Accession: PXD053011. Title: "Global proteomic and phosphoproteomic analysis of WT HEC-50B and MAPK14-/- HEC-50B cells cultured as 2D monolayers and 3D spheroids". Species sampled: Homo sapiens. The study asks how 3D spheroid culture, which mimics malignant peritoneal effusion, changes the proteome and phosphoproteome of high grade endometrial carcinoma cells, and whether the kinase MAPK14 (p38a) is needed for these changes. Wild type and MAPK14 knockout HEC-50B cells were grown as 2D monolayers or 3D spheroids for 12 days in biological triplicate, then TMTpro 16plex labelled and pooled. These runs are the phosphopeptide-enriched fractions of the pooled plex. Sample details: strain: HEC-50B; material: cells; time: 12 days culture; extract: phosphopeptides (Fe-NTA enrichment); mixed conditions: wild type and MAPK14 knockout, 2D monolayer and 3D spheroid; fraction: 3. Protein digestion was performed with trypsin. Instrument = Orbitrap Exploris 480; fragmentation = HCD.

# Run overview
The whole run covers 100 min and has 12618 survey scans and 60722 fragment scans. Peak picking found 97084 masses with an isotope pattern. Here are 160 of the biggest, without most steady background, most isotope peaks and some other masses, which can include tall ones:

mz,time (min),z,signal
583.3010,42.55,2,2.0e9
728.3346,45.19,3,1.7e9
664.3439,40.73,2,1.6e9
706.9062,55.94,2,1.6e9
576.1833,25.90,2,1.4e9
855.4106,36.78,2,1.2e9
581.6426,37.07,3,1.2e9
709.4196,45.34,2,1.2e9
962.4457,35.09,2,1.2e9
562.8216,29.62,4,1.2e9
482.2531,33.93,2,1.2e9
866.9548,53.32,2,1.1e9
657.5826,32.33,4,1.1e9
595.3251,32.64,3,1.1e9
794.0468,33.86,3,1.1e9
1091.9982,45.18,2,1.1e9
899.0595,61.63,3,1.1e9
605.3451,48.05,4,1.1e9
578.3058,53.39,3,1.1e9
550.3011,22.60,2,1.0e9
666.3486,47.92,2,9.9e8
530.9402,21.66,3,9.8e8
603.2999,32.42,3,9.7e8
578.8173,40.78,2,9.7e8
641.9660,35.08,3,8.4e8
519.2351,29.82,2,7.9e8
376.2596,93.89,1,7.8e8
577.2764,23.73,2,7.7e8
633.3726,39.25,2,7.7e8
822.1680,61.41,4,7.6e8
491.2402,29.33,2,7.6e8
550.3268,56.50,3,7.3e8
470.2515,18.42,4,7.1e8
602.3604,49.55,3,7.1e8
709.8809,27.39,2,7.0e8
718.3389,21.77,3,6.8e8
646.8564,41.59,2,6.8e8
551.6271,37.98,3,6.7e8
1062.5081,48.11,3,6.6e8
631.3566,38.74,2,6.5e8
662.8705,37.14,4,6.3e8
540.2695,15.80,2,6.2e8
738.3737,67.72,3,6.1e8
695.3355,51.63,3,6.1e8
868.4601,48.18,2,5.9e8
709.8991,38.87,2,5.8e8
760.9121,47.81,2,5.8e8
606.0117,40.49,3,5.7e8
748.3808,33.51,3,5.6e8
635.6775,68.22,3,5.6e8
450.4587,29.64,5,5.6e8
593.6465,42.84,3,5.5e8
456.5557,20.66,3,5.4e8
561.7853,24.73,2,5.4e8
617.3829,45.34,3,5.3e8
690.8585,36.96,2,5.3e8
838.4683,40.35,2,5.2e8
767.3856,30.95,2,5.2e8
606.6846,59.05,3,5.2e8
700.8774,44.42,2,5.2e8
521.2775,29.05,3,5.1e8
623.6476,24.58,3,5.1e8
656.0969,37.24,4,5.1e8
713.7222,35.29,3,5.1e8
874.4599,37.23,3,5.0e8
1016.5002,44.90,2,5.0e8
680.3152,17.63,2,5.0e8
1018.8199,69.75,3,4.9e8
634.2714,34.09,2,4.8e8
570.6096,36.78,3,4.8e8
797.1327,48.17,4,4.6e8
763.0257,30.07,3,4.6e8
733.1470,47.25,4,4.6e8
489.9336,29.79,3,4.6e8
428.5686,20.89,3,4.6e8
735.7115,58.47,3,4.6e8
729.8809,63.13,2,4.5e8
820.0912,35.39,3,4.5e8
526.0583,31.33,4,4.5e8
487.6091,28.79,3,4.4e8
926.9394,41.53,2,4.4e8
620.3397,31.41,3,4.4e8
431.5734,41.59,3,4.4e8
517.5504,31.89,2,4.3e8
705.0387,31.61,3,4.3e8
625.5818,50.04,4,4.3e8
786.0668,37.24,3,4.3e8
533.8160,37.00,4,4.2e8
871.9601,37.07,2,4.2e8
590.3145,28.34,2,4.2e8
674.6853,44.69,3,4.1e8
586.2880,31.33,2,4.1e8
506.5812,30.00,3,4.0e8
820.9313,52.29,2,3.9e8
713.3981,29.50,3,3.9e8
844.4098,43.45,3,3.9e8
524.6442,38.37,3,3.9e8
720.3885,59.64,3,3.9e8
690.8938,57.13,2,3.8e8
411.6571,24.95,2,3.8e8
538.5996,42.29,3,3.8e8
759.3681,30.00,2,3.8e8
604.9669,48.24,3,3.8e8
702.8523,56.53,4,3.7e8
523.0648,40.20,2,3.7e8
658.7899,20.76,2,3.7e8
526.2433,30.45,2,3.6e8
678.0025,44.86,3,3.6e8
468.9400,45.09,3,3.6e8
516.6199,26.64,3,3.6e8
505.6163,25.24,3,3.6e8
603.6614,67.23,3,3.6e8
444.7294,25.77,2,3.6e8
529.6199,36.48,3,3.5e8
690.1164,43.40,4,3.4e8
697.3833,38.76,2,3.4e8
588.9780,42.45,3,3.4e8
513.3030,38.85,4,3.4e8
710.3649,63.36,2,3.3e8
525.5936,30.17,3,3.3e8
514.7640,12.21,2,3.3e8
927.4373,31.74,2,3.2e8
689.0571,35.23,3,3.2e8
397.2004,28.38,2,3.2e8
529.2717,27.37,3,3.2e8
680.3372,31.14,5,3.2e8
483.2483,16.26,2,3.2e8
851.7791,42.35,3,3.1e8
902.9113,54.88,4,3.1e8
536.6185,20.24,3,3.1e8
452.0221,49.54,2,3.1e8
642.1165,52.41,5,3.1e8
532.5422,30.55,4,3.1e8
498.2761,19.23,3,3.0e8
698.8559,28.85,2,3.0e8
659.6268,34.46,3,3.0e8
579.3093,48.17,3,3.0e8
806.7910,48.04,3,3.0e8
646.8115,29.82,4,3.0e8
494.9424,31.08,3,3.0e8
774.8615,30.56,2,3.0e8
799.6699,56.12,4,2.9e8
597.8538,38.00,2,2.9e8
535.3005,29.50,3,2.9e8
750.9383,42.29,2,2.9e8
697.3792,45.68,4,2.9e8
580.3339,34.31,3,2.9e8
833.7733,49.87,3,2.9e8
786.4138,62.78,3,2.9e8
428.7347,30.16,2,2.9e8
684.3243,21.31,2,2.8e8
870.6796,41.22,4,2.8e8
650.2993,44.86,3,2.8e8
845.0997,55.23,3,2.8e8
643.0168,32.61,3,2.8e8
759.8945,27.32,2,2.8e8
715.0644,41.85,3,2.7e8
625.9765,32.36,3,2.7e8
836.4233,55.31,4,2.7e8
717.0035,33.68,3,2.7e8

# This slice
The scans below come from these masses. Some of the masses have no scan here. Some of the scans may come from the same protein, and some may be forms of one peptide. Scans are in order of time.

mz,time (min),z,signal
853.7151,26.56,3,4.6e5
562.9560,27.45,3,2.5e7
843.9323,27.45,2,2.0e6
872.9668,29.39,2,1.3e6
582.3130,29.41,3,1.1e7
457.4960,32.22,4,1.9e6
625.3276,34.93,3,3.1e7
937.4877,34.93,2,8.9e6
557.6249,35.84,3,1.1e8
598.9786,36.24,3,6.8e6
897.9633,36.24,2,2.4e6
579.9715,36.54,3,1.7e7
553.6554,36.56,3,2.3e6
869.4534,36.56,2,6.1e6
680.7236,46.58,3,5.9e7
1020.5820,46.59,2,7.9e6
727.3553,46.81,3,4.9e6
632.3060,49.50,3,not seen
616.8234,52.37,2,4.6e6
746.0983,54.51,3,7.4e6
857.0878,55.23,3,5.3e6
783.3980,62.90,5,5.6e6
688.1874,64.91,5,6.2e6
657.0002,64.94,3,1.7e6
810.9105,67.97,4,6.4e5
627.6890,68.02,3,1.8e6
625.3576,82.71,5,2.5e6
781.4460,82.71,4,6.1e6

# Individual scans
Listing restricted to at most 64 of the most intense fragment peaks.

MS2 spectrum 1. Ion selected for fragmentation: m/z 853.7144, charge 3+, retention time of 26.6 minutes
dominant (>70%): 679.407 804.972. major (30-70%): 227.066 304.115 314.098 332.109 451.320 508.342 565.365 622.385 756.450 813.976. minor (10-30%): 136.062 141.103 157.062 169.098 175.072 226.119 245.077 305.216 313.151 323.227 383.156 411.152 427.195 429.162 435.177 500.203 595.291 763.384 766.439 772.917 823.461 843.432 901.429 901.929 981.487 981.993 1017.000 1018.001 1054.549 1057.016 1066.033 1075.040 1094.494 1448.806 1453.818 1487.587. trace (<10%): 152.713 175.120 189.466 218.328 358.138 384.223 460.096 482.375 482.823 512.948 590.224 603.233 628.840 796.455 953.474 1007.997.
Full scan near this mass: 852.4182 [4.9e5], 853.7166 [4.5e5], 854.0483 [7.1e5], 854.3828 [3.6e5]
Fragment ions: {"y1 +K[TMTpro]": 451.320, "y2 +G": 508.342, "y3 +G": 565.365, "y4 +G": 622.385, "y5 +G": 679.407, "y6 +S": 766.439, "y7 +G": 823.461, "y10 +SGS": 1054.549, "y16++": 901.429, "b2 +[Acetyl]-SD": 245.077, "b3 +S": 332.109, "b4 +P": 429.162, "b5 +A": 500.203, "y19-H3PO4++": 981.487, "y20-H3PO4++": 1017.000, "b2-H2O": 227.066, "b3-H2O": 314.098, "b4-H2O": 411.152, "b11-H3PO4": 1094.494, "b14-H2O": 1487.587, "a3": 304.115, "int PA-CO": 141.103, "int SS-H2O": 157.062, "int PA": 169.098, "int SS": 175.072, "int PAG": 226.119, "int SPAG": 313.151, "int PAGSN": 427.195, "int PRT[Phospho]": 435.177, "whole tag": 305.216, "y16++ iso1": 901.929, "y19-H3PO4++ iso1": 981.993}
Match: [Acetyl]-SDSPAGSNPRT[Phospho]PESSGSGSGGGGK[TMTpro], probability 80%; else [Acetyl]-SDSPAGSNPRTPES[Phospho]SGSGSGGGGK[TMTpro], probability 5%; else [Acetyl]-SDSPAGS[Phospho]NPRTPESSGSGSGGGGK[TMTpro], probability 5%

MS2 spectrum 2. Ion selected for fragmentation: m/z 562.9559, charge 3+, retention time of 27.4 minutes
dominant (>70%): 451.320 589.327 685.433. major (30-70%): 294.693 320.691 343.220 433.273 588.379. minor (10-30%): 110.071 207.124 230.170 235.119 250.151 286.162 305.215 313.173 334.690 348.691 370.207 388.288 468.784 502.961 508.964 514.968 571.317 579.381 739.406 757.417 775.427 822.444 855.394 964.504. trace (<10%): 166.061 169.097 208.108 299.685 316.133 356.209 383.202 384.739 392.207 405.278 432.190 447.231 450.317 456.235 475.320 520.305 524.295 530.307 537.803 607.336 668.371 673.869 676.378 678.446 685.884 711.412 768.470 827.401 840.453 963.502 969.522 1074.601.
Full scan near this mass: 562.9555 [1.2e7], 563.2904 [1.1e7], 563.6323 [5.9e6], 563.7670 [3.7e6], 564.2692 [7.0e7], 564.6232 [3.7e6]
Fragment ions: {"y1 +K[TMTpro]": 451.320, "y2 +H": 588.379, "y2++": 294.693, "y3 +P": 685.433, "y3++": 343.220, "b1 +[TMTpro]-Q": 433.273, "b2 +S": 520.305, "b5 +S[Phospho]PA": 855.394, "y4-CH4SO": 768.470, "b3-H3PO4": 589.327, "b5-H3PO4": 757.417, "a1": 405.278, "a5": 827.401, "int PA": 169.097, "int PH-CO": 207.124, "int PH": 235.119, "int PAM[Oxidation]": 316.133, "immonium H": 110.071, "whole tag": 305.215}
Match: [TMTpro]-QSS[Phospho]PAM[Oxidation]PHK[TMTpro], probability 98%

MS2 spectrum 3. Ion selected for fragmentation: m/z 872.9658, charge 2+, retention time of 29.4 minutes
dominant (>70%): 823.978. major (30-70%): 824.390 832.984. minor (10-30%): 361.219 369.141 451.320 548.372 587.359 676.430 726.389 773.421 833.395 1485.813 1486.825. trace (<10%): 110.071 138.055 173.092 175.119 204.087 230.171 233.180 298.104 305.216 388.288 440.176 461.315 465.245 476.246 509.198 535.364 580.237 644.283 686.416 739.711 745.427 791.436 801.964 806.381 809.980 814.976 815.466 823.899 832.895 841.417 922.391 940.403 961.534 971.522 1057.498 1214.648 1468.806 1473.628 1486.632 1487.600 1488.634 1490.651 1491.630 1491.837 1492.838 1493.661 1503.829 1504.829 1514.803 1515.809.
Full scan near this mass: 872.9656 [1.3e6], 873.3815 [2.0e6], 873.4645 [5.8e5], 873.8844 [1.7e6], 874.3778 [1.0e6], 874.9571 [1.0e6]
Fragment ions: {"y1 +K[TMTpro]": 451.320, "y3 +PQ": 676.430, "b1 +[TMTpro]-R": 461.315, "b5": 791.436, "b3-H2O": 587.359, "b5-H2O": 773.421, "b7-H3PO4": 971.522, "precursor-H3PO4++": 823.978, "whole tag": 305.216}
Match: [TMTpro]-RGSGEPT[Phospho]PQK[TMTpro], probability 90%

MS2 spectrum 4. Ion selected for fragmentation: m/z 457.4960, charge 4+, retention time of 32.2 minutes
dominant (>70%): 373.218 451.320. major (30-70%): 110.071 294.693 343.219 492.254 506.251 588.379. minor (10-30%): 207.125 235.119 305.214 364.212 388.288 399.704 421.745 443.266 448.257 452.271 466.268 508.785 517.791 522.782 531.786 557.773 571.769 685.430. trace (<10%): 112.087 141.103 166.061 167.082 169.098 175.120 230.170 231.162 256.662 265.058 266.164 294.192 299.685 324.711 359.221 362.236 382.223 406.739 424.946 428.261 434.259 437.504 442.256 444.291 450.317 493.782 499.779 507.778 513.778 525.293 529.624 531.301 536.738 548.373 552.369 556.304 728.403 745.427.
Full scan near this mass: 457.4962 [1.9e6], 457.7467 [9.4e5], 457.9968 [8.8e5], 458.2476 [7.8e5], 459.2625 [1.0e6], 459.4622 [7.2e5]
Compared with scan 2, the neutral mass is about 140.11 Da heavier. Shared peaks include that scan's y1, y2, y2++, y3 and y3++.
Fragment ions: {"y1 +K[TMTpro]": 451.320, "y2 +H": 588.379, "y2++": 294.693, "y3 +P": 685.430, "y3++": 343.219, "b1++ +[TMTpro]-R": 231.162, "b6++": 506.251, "b7++ +M": 571.769, "b4-H3PO4": 745.427, "b4-H3PO4++": 373.218, "b5-H3PO4++": 421.745, "b7-H3PO4++": 522.782, "int PA-CO": 141.103, "int PA": 169.098, "int PH-CO": 207.125, "int PH": 235.119, "int S[Phospho]P": 265.058, "immonium H": 110.071, "immonium R-NH3": 112.087, "whole tag": 305.214}
Match: [TMTpro]-RQSS[Phospho]PAMPHK[TMTpro], probability 85%; else [TMTpro]-RQS[Phospho]SPAMPHK[TMTpro], probability 15%

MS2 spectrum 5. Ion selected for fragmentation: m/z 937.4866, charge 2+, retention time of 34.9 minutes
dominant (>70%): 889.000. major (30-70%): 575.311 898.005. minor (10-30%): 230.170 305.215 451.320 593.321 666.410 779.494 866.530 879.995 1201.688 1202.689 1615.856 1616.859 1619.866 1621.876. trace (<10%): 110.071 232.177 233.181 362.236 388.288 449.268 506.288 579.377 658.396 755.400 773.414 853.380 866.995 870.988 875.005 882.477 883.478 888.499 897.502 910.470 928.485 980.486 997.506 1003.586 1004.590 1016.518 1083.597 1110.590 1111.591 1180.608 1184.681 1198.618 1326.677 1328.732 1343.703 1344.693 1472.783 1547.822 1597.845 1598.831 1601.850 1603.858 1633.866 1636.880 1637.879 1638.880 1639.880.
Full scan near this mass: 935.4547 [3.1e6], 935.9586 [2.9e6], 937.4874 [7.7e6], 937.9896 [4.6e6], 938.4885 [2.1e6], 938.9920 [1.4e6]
Fragment ions: {"y1 +K[TMTpro]": 451.320, "y2 +Q": 579.377, "y3 +S": 666.410, "y4 +L": 779.494, "y5 +S": 866.530, "y6 +H": 1003.586, "y8 +PT": 1201.688, "b1 +[TMTpro]-G": 362.236, "b2 +S": 449.268, "b3 +G": 506.288, "b4-H3PO4": 575.311, "b6-H3PO4": 773.414, "b6-H2O": 853.380, "b7-H3PO4": 910.470, "b8-H3PO4": 997.506, "b9-H3PO4": 1110.590, "precursor-H3PO4++": 888.499, "precursor-H2O++": 928.485, "immonium H": 110.071, "whole tag": 305.215, "y6 iso1": 1004.590}
Match: [TMTpro]-GSGS[Phospho]PTHSLSQK[TMTpro], probability 95%

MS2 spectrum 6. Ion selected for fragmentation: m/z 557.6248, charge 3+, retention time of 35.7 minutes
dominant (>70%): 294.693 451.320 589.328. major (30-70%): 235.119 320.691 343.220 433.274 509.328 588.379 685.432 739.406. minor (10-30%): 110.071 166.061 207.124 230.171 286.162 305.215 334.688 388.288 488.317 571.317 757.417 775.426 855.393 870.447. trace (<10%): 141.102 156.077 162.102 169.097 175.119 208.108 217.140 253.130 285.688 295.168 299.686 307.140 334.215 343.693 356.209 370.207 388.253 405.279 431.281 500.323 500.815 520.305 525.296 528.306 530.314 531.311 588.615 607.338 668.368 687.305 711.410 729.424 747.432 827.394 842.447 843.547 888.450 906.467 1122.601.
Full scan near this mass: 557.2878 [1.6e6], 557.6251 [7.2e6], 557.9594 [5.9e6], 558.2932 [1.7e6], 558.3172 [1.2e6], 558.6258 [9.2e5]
Relative to scan 2, the neutral mass is about 15.99 Da lighter. The peaks in common include that scan's b1, b2, b5, y1, y2, y2++, y3 and y3++.
Fragment ions: {"y1 +K[TMTpro]": 451.320, "y2 +H": 588.379, "y2++": 294.693, "y3 +P": 685.432, "y3++": 343.220, "b1 +[TMTpro]-Q": 433.274, "b2 +S": 520.305, "b3 +S[Phospho]": 687.305, "b5 +PA": 855.393, "b3-H3PO4": 589.328, "b5-H3PO4": 757.417, "b6-H3PO4": 888.450, "a1": 405.279, "a5": 827.394, "int PA-CO": 141.102, "int PA": 169.097, "int PH-CO": 207.124, "int PH": 235.119, "immonium H": 110.071, "whole tag": 305.215}
Match: [TMTpro]-QSS[Phospho]PAMPHK[TMTpro], probability 98%

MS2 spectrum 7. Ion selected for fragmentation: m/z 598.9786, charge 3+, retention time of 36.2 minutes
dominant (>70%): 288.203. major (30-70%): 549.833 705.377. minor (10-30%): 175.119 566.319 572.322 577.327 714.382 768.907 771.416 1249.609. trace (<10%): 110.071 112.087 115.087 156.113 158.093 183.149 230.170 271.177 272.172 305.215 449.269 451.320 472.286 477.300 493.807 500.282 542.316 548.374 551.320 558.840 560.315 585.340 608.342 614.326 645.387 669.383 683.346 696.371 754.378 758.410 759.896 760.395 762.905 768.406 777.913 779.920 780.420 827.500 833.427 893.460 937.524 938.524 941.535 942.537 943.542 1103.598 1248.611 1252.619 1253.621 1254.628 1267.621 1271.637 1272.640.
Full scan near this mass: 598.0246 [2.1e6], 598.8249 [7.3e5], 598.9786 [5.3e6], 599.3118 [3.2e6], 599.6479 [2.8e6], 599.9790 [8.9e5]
Fragment ions: {"y1 +R": 175.119, "y2 +L": 288.203, "y4 +PD": 500.282, "y5 +N": 614.326, "b2 +[TMTpro]-GS": 449.269, "b3 +Q": 577.327, "b6++ +PIR": 472.286, "y1-NH3": 158.093, "y2-NH3": 271.177, "y6-H3PO4": 683.346, "b8-H3PO4++": 542.316, "b11-H3PO4++": 705.377, "precursor-H3PO4+++": 566.319, "immonium R-NH3": 112.087, "whole tag": 305.215}
Match: [TMTpro]-GSQPIRAS[Phospho]NPDLR, probability 99%

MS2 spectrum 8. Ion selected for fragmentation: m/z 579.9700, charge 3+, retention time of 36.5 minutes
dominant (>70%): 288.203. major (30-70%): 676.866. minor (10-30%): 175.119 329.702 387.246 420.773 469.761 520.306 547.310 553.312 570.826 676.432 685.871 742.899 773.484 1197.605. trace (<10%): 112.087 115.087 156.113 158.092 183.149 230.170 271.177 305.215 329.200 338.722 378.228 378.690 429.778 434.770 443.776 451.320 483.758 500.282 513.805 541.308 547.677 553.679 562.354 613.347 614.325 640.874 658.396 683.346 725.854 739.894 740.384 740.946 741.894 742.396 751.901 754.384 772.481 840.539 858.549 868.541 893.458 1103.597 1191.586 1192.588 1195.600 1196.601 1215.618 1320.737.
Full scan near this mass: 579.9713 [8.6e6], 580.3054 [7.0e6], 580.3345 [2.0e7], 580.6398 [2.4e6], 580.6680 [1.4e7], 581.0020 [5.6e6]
Compared with scan 7, the neutral mass is about 57.03 Da lighter. Shared peaks include that scan's y1, y2, y4 and y5. Moved by the same mass, divided by the ion's charge: scan 7's b3 to 520.306 (b2 here), b6++ to 443.776 (b5++ here).
Fragment ions: {"y1 +R": 175.119, "y2 +L": 288.203, "y4 +PD": 500.282, "y5 +N": 614.325, "b2 +[TMTpro]-SQ": 520.306, "b5++ +PIR": 443.776, "b10++": 725.854, "y1-NH3": 158.092, "y2-NH3": 271.177, "y6-H3PO4": 683.346, "y7-H3PO4": 754.384, "b5-H2O++": 434.770, "b7-H3PO4++": 513.805, "b8-H3PO4++": 570.826, "b10-H3PO4++": 676.866, "precursor-H3PO4+++": 547.310, "immonium R-NH3": 112.087, "whole tag": 305.215}
Match: [TMTpro]-SQPIRAS[Phospho]NPDLR, probability 98%

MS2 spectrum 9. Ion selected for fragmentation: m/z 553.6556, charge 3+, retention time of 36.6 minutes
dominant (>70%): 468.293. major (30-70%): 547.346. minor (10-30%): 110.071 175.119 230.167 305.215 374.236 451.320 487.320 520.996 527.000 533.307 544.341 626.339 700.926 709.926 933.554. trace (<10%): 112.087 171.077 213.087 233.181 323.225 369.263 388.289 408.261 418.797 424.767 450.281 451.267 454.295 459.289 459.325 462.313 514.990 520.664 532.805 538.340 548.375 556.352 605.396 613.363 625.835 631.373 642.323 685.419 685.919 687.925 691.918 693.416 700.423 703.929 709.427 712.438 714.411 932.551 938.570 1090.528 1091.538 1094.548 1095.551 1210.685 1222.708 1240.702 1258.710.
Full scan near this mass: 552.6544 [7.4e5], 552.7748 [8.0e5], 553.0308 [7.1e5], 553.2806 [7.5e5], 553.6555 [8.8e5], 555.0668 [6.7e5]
Fragment ions: {"y1 +R": 175.119, "y4 +PPV": 468.293, "b1++ +[TMTpro]-K[TMTpro]": 369.263, "b2++ +V": 418.797, "b3++ +S": 462.313, "y4-H2O": 450.281, "y4-NH3": 451.267, "b5-H3PO4++": 547.346, "precursor-H3PO4+++": 520.996, "immonium R-NH3": 112.087, "whole tag": 305.215}
Match: [TMTpro]-K[TMTpro]VSST[Phospho]PPVR, probability 80%; else [TMTpro]-K[TMTpro]VSS[Phospho]TPPVR, probability 15%

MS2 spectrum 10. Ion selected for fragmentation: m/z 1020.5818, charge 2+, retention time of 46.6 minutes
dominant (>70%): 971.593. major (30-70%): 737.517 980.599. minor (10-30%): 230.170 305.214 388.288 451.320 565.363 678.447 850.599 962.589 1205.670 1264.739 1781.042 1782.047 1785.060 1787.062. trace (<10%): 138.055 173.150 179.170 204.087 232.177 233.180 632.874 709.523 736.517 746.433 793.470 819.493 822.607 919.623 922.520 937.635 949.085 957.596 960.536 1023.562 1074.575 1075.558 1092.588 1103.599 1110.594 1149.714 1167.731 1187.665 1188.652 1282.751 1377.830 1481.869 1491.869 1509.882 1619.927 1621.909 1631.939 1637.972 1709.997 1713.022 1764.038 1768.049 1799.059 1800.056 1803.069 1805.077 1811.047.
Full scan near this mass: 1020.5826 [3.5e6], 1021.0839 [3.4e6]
Fragment ions: {"y1 +K[TMTpro]": 451.320, "y2 +N": 565.363, "y3 +I": 678.447, "y4 +D": 793.470, "y5 +E": 922.520, "y6 +T": 1023.562, "b1 +[TMTpro]-K[TMTpro]": 737.517, "b2 +I": 850.599, "y7-H3PO4": 1092.588, "y8-H3PO4": 1205.670, "b3-H3PO4": 919.623, "b5-H3PO4": 1149.714, "b6-H3PO4": 1264.739, "b6-H3PO4++": 632.874, "b7-H3PO4": 1377.830, "b8-H3PO4": 1491.869, "b8-H3PO4++": 746.433, "a1": 709.523, "a2": 822.607, "precursor-H3PO4++": 971.593, "whole tag": 305.214}
Match: [TMTpro]-K[TMTpro]IS[Phospho]TEDINK[TMTpro], probability 90%; else [TMTpro]-K[TMTpro]IST[Phospho]EDINK[TMTpro], probability 5%

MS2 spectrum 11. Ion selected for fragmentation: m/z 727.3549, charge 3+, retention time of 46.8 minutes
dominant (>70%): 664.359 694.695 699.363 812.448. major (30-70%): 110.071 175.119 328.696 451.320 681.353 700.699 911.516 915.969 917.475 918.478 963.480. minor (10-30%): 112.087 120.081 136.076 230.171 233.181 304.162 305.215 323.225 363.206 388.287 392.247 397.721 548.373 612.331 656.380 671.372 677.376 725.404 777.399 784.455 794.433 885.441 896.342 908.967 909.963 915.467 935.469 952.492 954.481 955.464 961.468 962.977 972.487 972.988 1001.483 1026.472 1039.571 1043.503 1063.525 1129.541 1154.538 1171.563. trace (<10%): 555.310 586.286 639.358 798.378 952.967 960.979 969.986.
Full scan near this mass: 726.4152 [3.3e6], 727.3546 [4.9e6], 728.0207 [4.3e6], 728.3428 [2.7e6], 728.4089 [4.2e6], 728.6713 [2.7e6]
Fragment ions: {"y1 +R": 175.119, "y2 +E": 304.162, "y5 +PVR": 656.380, "y5++": 328.696, "b1 +[TMTpro]-S": 392.247, "b2 +Y": 555.310, "b3 +G": 612.331, "b4 +S": 699.363, "b5 +L": 812.448, "b6 +V": 911.516, "b7 +Q": 1039.571, "y5-NH3": 639.358, "y6-H3PO4": 725.404, "y6-H3PO4++": 363.206, "y7-H3PO4": 885.441, "y9-H3PO4": 1043.503, "y10-H3PO4": 1171.563, "y10-H3PO4++": 586.286, "b4-H2O": 681.353, "b5-H2O": 794.433, "b15-H3PO4++": 954.481, "a4": 671.372, "a5": 784.455, "precursor-H3PO4+++": 694.695, "immonium R-NH3": 112.087, "immonium Y": 136.076, "whole tag": 305.215}
Match: [TMTpro]-SYGSLVQSAC[Carbamidomethyl]S[Phospho]PVRER, probability 99%

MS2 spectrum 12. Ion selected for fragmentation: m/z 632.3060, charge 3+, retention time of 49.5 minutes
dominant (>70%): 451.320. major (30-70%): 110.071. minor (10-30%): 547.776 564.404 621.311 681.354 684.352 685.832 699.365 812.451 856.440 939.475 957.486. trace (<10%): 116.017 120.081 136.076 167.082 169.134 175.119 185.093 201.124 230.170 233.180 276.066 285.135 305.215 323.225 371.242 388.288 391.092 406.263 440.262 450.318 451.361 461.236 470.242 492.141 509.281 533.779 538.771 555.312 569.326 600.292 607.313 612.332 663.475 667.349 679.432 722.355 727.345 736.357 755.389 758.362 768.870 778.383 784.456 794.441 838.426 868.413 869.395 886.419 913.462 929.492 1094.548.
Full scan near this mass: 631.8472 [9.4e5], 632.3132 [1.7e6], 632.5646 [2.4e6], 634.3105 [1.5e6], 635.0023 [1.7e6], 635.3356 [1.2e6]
Against scan 11, the neutral mass is about 285.15 Da lighter. The peaks in common include scan 11's b2, b3, b4, b5 and y1. Moved by the same mass: that scan's y5 to 371.242 (y3 here).
Fragment ions: {"y1 +R": 175.119, "y3 +PV": 371.242, "b2 +[TMTpro]-SY": 555.312, "b3 +G": 612.332, "b4 +S": 699.365, "b5 +L": 812.451, "y4-H3PO4": 440.262, "y5-H3PO4": 600.292, "y7-H3PO4": 758.362, "y8-H3PO4": 886.419, "b4-H2O": 681.354, "b5-H2O": 794.441, "a5": 784.456, "immonium Y": 136.076, "whole tag": 305.215}
Match: [TMTpro]-SYGSLVQSAC[Carbamidomethyl]S[Phospho]PVR, probability 95%

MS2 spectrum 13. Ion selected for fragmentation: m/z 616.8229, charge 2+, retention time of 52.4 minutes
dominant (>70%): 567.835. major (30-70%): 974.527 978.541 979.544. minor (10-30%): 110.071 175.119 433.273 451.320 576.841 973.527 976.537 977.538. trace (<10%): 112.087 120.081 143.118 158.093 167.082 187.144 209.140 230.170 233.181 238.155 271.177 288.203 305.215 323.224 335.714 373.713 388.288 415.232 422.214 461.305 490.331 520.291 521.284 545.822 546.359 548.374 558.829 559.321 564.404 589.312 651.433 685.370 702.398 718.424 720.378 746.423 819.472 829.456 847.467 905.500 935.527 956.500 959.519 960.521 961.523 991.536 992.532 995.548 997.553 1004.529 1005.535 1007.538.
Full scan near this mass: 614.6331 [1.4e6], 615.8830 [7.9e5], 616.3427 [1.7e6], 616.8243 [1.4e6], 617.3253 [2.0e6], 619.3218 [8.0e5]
Fragment ions: {"y1 +R": 175.119, "y2 +L": 288.203, "y4 +MT": 520.291, "b1 +[TMTpro]-Q": 433.273, "b2 +L": 546.359, "y1-NH3": 158.093, "y2-NH3": 271.177, "y5-H3PO4": 589.312, "y6-H3PO4": 702.398, "b4-H3PO4": 746.423, "b5-H3PO4": 847.467, "precursor-H3PO4++": 567.835, "immonium R-NH3": 112.087, "whole tag": 305.215}
Match: [TMTpro]-QLS[Phospho]MTLR, probability 99%

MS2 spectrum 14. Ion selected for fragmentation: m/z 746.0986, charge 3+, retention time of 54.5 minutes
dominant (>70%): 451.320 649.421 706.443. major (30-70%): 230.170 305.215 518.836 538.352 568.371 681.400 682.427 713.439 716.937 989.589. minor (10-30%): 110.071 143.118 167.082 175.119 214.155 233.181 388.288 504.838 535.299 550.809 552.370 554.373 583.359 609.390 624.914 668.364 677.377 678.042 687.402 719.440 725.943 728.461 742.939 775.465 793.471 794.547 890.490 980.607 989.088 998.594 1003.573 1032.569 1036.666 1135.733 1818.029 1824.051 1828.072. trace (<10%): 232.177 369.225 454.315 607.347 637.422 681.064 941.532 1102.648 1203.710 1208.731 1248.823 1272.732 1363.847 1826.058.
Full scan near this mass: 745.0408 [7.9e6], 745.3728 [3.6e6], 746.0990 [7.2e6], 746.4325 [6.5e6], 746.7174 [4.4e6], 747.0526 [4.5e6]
Fragment ions: {"y1 +K[TMTpro]": 451.320, "y2 +S": 538.352, "y3 +A": 609.390, "y4 +P": 706.443, "b3++ +[TMTpro]-GK[TMTpro]I": 454.315, "b4 +E": 1036.666, "b4++": 518.836, "b5 +V": 1135.733, "b5++": 568.371, "b6 +L": 1248.823, "b6++": 624.914, "b7 +D": 1363.847, "b7++": 682.427, "y5-H3PO4": 775.465, "y6-H3PO4": 890.490, "y7-H3PO4": 1003.573, "y8-H3PO4": 1102.648, "b8-H3PO4++": 716.937, "precursor-H3PO4+++": 713.439, "whole tag": 305.215}
Match: [TMTpro]-GK[TMTpro]IEVLDS[Phospho]PASK[TMTpro], probability 99%

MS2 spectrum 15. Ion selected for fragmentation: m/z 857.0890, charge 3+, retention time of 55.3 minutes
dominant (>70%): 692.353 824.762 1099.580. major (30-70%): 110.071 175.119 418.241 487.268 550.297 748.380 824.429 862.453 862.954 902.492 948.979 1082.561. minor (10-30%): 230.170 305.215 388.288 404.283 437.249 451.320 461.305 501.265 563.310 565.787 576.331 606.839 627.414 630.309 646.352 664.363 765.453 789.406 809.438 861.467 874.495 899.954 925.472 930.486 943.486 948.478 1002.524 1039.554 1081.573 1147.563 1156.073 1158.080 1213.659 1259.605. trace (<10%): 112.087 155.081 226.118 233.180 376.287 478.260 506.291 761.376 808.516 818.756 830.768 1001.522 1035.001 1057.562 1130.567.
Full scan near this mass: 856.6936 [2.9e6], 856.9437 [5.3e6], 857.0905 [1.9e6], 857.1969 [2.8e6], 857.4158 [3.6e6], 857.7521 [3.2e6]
Fragment ions: {"y1 +R": 175.119, "y7++": 437.249, "y8 +E": 1002.524, "y9 +P": 1099.580, "y9++": 550.297, "y10++ +I": 606.839, "b1 +[TMTpro]-V": 404.283, "b2 +G": 461.305, "b3 +D": 576.331, "b5 +GD": 748.380, "b6 +L": 861.467, "y9-H2O": 1081.573, "y9-NH3": 1082.561, "y15-H3PO4++": 862.453, "y17-H3PO4++": 948.478, "b7-H3PO4": 930.486, "b8-H3PO4": 1001.522, "b9-H3PO4": 1130.567, "b10-H3PO4": 1259.605, "a1": 376.287, "precursor-H3PO4+++": 824.429, "immonium R-NH3": 112.087, "whole tag": 305.215, "precursor-H3PO4+++ iso1": 824.762, "y15-H3PO4++ iso1": 862.954, "y17-H3PO4++ iso1": 948.979}
Match: [TMTpro]-VGDGDLS[Phospho]AEEIPENEVSLRR, probability 99%

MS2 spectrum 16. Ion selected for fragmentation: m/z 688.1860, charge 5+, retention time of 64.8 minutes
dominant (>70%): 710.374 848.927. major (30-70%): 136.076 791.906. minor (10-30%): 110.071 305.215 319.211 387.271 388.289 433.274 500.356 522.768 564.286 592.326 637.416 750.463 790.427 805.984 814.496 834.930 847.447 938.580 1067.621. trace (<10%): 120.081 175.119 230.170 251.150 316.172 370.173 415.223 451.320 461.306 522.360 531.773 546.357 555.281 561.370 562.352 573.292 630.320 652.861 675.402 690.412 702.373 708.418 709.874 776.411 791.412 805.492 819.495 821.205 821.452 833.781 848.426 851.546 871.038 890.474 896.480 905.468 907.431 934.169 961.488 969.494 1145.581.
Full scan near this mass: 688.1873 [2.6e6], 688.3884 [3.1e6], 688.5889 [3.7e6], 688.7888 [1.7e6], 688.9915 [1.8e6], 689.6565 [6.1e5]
Fragment ions: {"y1 +R": 175.119, "y3 +VL": 387.271, "y4 +L": 500.356, "y5 +H": 637.416, "y5++": 319.211, "y7 +TL": 851.546, "y8 +S": 938.580, "y9 +E": 1067.621, "y10++ +K[TMTpro]": 750.463, "y11++ +Q": 814.496, "y12++ +I": 871.038, "b1 +[TMTpro]-Q": 433.274, "b2 +L": 546.357, "b3 +E": 675.402, "b4 +D": 790.427, "b5 +G": 847.447, "b9++": 652.861, "b10++ +D": 710.374, "b11++ +Y": 791.906, "b12++ +N": 848.927, "b13++ +I": 905.468, "b14++ +Q": 969.494, "b16+++ +K[TMTpro]E": 833.781, "b18+++ +ST": 896.480, "b19+++ +L": 934.169, "y11-H2O++": 805.492, "y11-NH3++": 805.984, "int LH": 251.150, "int QK[TMTpro]": 561.370, "int K[TMTpro]E": 562.352, "int QK[TMTpro]E": 690.412, "immonium H": 110.071, "immonium Y": 136.076, "whole tag": 305.215}
Match: [TMTpro]-QLEDGRTLSDYNIQK[TMTpro]ESTLHLVLR, probability 99%

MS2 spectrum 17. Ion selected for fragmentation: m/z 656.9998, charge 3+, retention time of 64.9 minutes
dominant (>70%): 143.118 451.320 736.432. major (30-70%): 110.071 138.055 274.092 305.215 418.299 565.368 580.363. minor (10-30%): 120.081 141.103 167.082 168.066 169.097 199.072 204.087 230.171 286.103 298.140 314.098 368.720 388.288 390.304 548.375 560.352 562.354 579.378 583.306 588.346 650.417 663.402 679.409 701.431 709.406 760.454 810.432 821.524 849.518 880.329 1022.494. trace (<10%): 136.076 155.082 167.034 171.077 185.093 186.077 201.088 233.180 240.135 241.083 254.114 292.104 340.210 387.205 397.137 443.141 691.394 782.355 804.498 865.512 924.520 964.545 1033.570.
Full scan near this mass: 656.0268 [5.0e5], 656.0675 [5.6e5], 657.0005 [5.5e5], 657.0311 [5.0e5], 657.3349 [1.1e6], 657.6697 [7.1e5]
Fragment ions: {"y1 +K[TMTpro]": 451.320, "y2 +E": 580.363, "y3 +E": 709.406, "b1 +[TMTpro]-L": 418.299, "b2 +F": 565.368, "b3 +N": 679.409, "b4 +G": 736.432, "b5 +L": 849.518, "b6 +D": 964.545, "y2-H2O": 562.354, "y3-H2O": 691.394, "y6-H3PO4": 1022.494, "b7-H3PO4": 1033.570, "a1": 390.304, "a5": 821.524, "immonium F": 120.081, "whole tag": 305.215}
Match: [TMTpro]-LFNGLDS[Phospho]EEEK[TMTpro], probability 99%

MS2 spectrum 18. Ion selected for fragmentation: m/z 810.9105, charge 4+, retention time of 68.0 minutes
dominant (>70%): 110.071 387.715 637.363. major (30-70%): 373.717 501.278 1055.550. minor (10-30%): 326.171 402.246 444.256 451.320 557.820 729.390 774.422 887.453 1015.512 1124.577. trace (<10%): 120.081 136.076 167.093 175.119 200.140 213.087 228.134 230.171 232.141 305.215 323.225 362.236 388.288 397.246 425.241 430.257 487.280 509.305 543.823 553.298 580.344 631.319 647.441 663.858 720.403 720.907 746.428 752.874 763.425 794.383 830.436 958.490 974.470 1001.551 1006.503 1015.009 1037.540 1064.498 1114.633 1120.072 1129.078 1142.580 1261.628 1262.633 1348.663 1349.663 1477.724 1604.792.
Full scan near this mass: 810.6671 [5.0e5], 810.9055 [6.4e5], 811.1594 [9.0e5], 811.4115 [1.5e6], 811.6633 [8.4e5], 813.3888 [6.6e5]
Fragment ions: {"y1 +R": 175.119, "y2 +G": 232.141, "y4 +GL": 402.246, "y7 +PTE": 729.390, "y8 +T": 830.436, "y9 +G": 887.453, "y10 +A": 958.490, "y11 +P": 1055.550, "b1 +[TMTpro]-G": 362.236, "b2 +F": 509.305, "b3 +A": 580.344, "b4 +G": 637.363, "b5 +H": 774.422, "b5++": 387.715, "b6++ +I": 444.256, "b7 +N": 1001.551, "b7++": 501.278, "b8 +L": 1114.633, "b8++": 557.820, "b10++ +PD": 663.858, "b11++ +L": 720.403, "y11-H2O": 1037.540, "y12-H3PO4": 1124.577, "y13-H3PO4": 1261.628, "y13-H3PO4++": 631.319, "y14-H3PO4": 1348.663, "y16-H3PO4": 1604.792, "y20-H3PO4++": 1015.009, "a5": 746.428, "int IN-CO": 200.140, "int PD": 213.087, "int IN": 228.134, "int LPD": 326.171, "int PDLV": 425.241, "int PDLVQ": 553.298, "immonium H": 110.071, "immonium F": 120.081, "whole tag": 305.215, "b11++ iso1": 720.907, "y20-H3PO4++ iso1": 1015.512, "y13-H3PO4 iso1": 1262.633, "y14-H3PO4 iso1": 1349.663}
Match: [TMTpro]-GFAGHINLPDLVQQSHS[Phospho]PAGTPTEGLGR, probability 95%

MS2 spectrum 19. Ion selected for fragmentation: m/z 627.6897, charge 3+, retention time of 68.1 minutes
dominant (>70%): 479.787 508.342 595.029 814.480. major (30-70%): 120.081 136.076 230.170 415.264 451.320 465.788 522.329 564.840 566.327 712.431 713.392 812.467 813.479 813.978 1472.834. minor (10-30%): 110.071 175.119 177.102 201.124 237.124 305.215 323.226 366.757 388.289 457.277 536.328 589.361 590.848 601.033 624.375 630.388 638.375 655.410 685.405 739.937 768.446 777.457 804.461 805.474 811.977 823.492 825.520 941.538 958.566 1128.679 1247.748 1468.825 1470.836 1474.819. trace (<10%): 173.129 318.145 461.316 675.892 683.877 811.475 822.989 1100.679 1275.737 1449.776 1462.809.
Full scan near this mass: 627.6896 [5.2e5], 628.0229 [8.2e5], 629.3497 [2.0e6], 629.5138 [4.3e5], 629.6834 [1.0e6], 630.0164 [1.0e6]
Fragment ions: {"y1 +K[TMTpro]": 451.320, "y2 +G": 508.342, "y3 +F": 655.410, "y4 +G": 712.431, "y5 +I": 825.520, "b1 +[TMTpro]-R": 461.316, "b3-NH3": 630.388, "b5-H3PO4++": 415.264, "b6-H3PO4": 958.566, "b6-H3PO4++": 479.787, "b7-H3PO4++": 536.328, "b8-H3PO4": 1128.679, "b8-H3PO4++": 564.840, "b9-H3PO4": 1275.737, "precursor-H3PO4+++": 595.029, "immonium F": 120.081, "whole tag": 305.215}
Match: [TMTpro]-RVSLS[Phospho]EIGFGK[TMTpro], probability 98%

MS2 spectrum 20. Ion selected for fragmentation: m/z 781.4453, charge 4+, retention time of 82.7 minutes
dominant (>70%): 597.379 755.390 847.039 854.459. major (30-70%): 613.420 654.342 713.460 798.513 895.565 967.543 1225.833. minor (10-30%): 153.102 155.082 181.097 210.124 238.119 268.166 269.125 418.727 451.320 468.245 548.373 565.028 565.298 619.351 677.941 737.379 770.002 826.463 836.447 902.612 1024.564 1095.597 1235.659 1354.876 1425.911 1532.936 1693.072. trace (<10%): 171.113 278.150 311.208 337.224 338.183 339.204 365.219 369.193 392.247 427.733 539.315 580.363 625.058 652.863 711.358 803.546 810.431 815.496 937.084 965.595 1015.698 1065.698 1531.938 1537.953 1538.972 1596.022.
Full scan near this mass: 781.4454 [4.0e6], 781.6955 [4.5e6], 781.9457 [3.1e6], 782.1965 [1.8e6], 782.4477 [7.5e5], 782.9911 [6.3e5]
Fragment ions: {"y1 +K[TMTpro]": 451.320, "y2 +P": 548.373, "y4 +VR": 803.546, "y5 +V": 902.612, "y6 +L": 1015.698, "y8 +PL": 1225.833, "y8++": 613.420, "y9 +E": 1354.876, "y9++": 677.941, "y10 +A": 1425.911, "y10++": 713.460, "y11++ +L": 770.002, "y12 +G": 1596.022, "y12++": 798.513, "y13 +P": 1693.072, "y13++": 847.039, "y13+++": 565.028, "y14++ +P": 895.565, "y14+++": 597.379, "b1 +[TMTpro]-S": 392.247, "b2 +F": 539.315, "b3 +D": 654.342, "b4 +T": 755.390, "b5 +V": 854.459, "b6 +I": 967.543, "b7 +G": 1024.564, "b8 +A": 1095.597, "y15-H3PO4++": 937.084, "y16-H3PO4++": 965.595, "b4-H2O": 737.379, "b5-H2O": 836.447, "b10-H3PO4": 1235.659, "a5": 826.463, "int PG": 155.082, "int IG": 171.113, "int PGL": 268.166, "int PGLA": 339.204, "int PPGL": 365.219, "int PGLAE": 468.245, "int PPGLAE": 565.298}
Match: [TMTpro]-SFDTVIGAGT[Phospho]PPGLAEPLLVVRPK[TMTpro], probability 99%

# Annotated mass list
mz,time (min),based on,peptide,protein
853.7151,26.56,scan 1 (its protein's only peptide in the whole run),[Acetyl]-SDSPAGSNPRT[Phospho]PESSGSGSGGGGK[TMTpro] (site uncertain),ZNF703 (rests on one peptide)
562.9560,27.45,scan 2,[TMTpro]-QSS[Phospho]PAM[Oxidation]PHK[TMTpro],TNIK
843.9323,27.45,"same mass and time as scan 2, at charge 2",[TMTpro]-QSS[Phospho]PAM[Oxidation]PHK[TMTpro],TNIK
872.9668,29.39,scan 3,[TMTpro]-RGSGEPT[Phospho]PQK[TMTpro],PCNX3
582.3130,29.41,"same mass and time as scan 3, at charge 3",[TMTpro]-RGSGEPT[Phospho]PQK[TMTpro],PCNX3
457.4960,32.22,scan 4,[TMTpro]-RQSS[Phospho]PAMPHK[TMTpro] (site uncertain),TNIK
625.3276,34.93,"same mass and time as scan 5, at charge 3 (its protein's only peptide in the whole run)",[TMTpro]-GSGS[Phospho]PTHSLSQK[TMTpro],PIMREG (rests on one peptide)
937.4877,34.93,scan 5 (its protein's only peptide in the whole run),[TMTpro]-GSGS[Phospho]PTHSLSQK[TMTpro],PIMREG (rests on one peptide)
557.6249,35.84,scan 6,[TMTpro]-QSS[Phospho]PAMPHK[TMTpro],TNIK
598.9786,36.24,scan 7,[TMTpro]-GSQPIRAS[Phospho]NPDLR,TNIK
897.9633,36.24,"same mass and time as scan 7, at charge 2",[TMTpro]-GSQPIRAS[Phospho]NPDLR,TNIK
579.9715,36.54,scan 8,[TMTpro]-SQPIRAS[Phospho]NPDLR,TNIK
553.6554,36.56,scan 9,[TMTpro]-K[TMTpro]VSST[Phospho]PPVR (site uncertain),PCNX3
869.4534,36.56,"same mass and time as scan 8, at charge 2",[TMTpro]-SQPIRAS[Phospho]NPDLR,TNIK
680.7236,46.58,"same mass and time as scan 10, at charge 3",[TMTpro]-K[TMTpro]IS[Phospho]TEDINK[TMTpro] (site uncertain),CDK16
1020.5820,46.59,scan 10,[TMTpro]-K[TMTpro]IS[Phospho]TEDINK[TMTpro] (site uncertain),CDK16
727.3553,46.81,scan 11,[TMTpro]-SYGSLVQSAC[Carbamidomethyl]S[Phospho]PVRER,LYSMD1
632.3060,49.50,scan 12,[TMTpro]-SYGSLVQSAC[Carbamidomethyl]S[Phospho]PVR,LYSMD1
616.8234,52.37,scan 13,[TMTpro]-QLS[Phospho]MTLR,CDK16
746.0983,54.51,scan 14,[TMTpro]-GK[TMTpro]IEVLDS[Phospho]PASK[TMTpro],NOPCHAP1
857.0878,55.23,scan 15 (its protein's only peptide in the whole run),[TMTpro]-VGDGDLS[Phospho]AEEIPENEVSLRR,RRP1B (rests on one peptide)
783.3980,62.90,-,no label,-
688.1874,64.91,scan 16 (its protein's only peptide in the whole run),[TMTpro]-QLEDGRTLSDYNIQK[TMTpro]ESTLHLVLR,UBA52 (or a close relative) (rests on one peptide)
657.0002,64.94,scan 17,[TMTpro]-LFNGLDS[Phospho]EEEK[TMTpro],LYSMD1
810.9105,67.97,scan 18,[TMTpro]-GFAGHINLPDLVQQSHS[Phospho]PAGTPTEGLGR,TNIK
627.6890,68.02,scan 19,[TMTpro]-RVSLS[Phospho]EIGFGK[TMTpro],CDK16
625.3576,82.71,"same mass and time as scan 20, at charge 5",[TMTpro]-SFDTVIGAGT[Phospho]PPGLAEPLLVVRPK[TMTpro],PCNX3
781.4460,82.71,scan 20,[TMTpro]-SFDTVIGAGT[Phospho]PPGLAEPLLVVRPK[TMTpro],PCNX3

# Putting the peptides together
- Scans 2, 4, 6, 7, 8 and 18: 5 peptides of TRAF2 and NCK-interacting protein kinase (TNIK, Q9UKE5). These scans cover residues 545-554, 700-712 and 922-949 of its 1360 residues.
- Scans 3, 9 and 20: 3 peptides of Pecanex-like protein 3 (PCNX3, Q9H6A9). These scans cover residues 125-133, 285-294 and 361-384 of its 2034 residues.
- Scans 10, 13 and 19: 3 peptides of Cyclin-dependent kinase 16 (CDK16, Q00536). These scans cover residues 10-16, 108-116 and 151-161 of its 496 residues.
- Scans 11, 12 and 17: 3 peptides of LysM and putative peptidoglycan-binding domain-containing protein 1 (LYSMD1, Q96S90). These scans cover residues 23-38 and 93-103 of its 227 residues.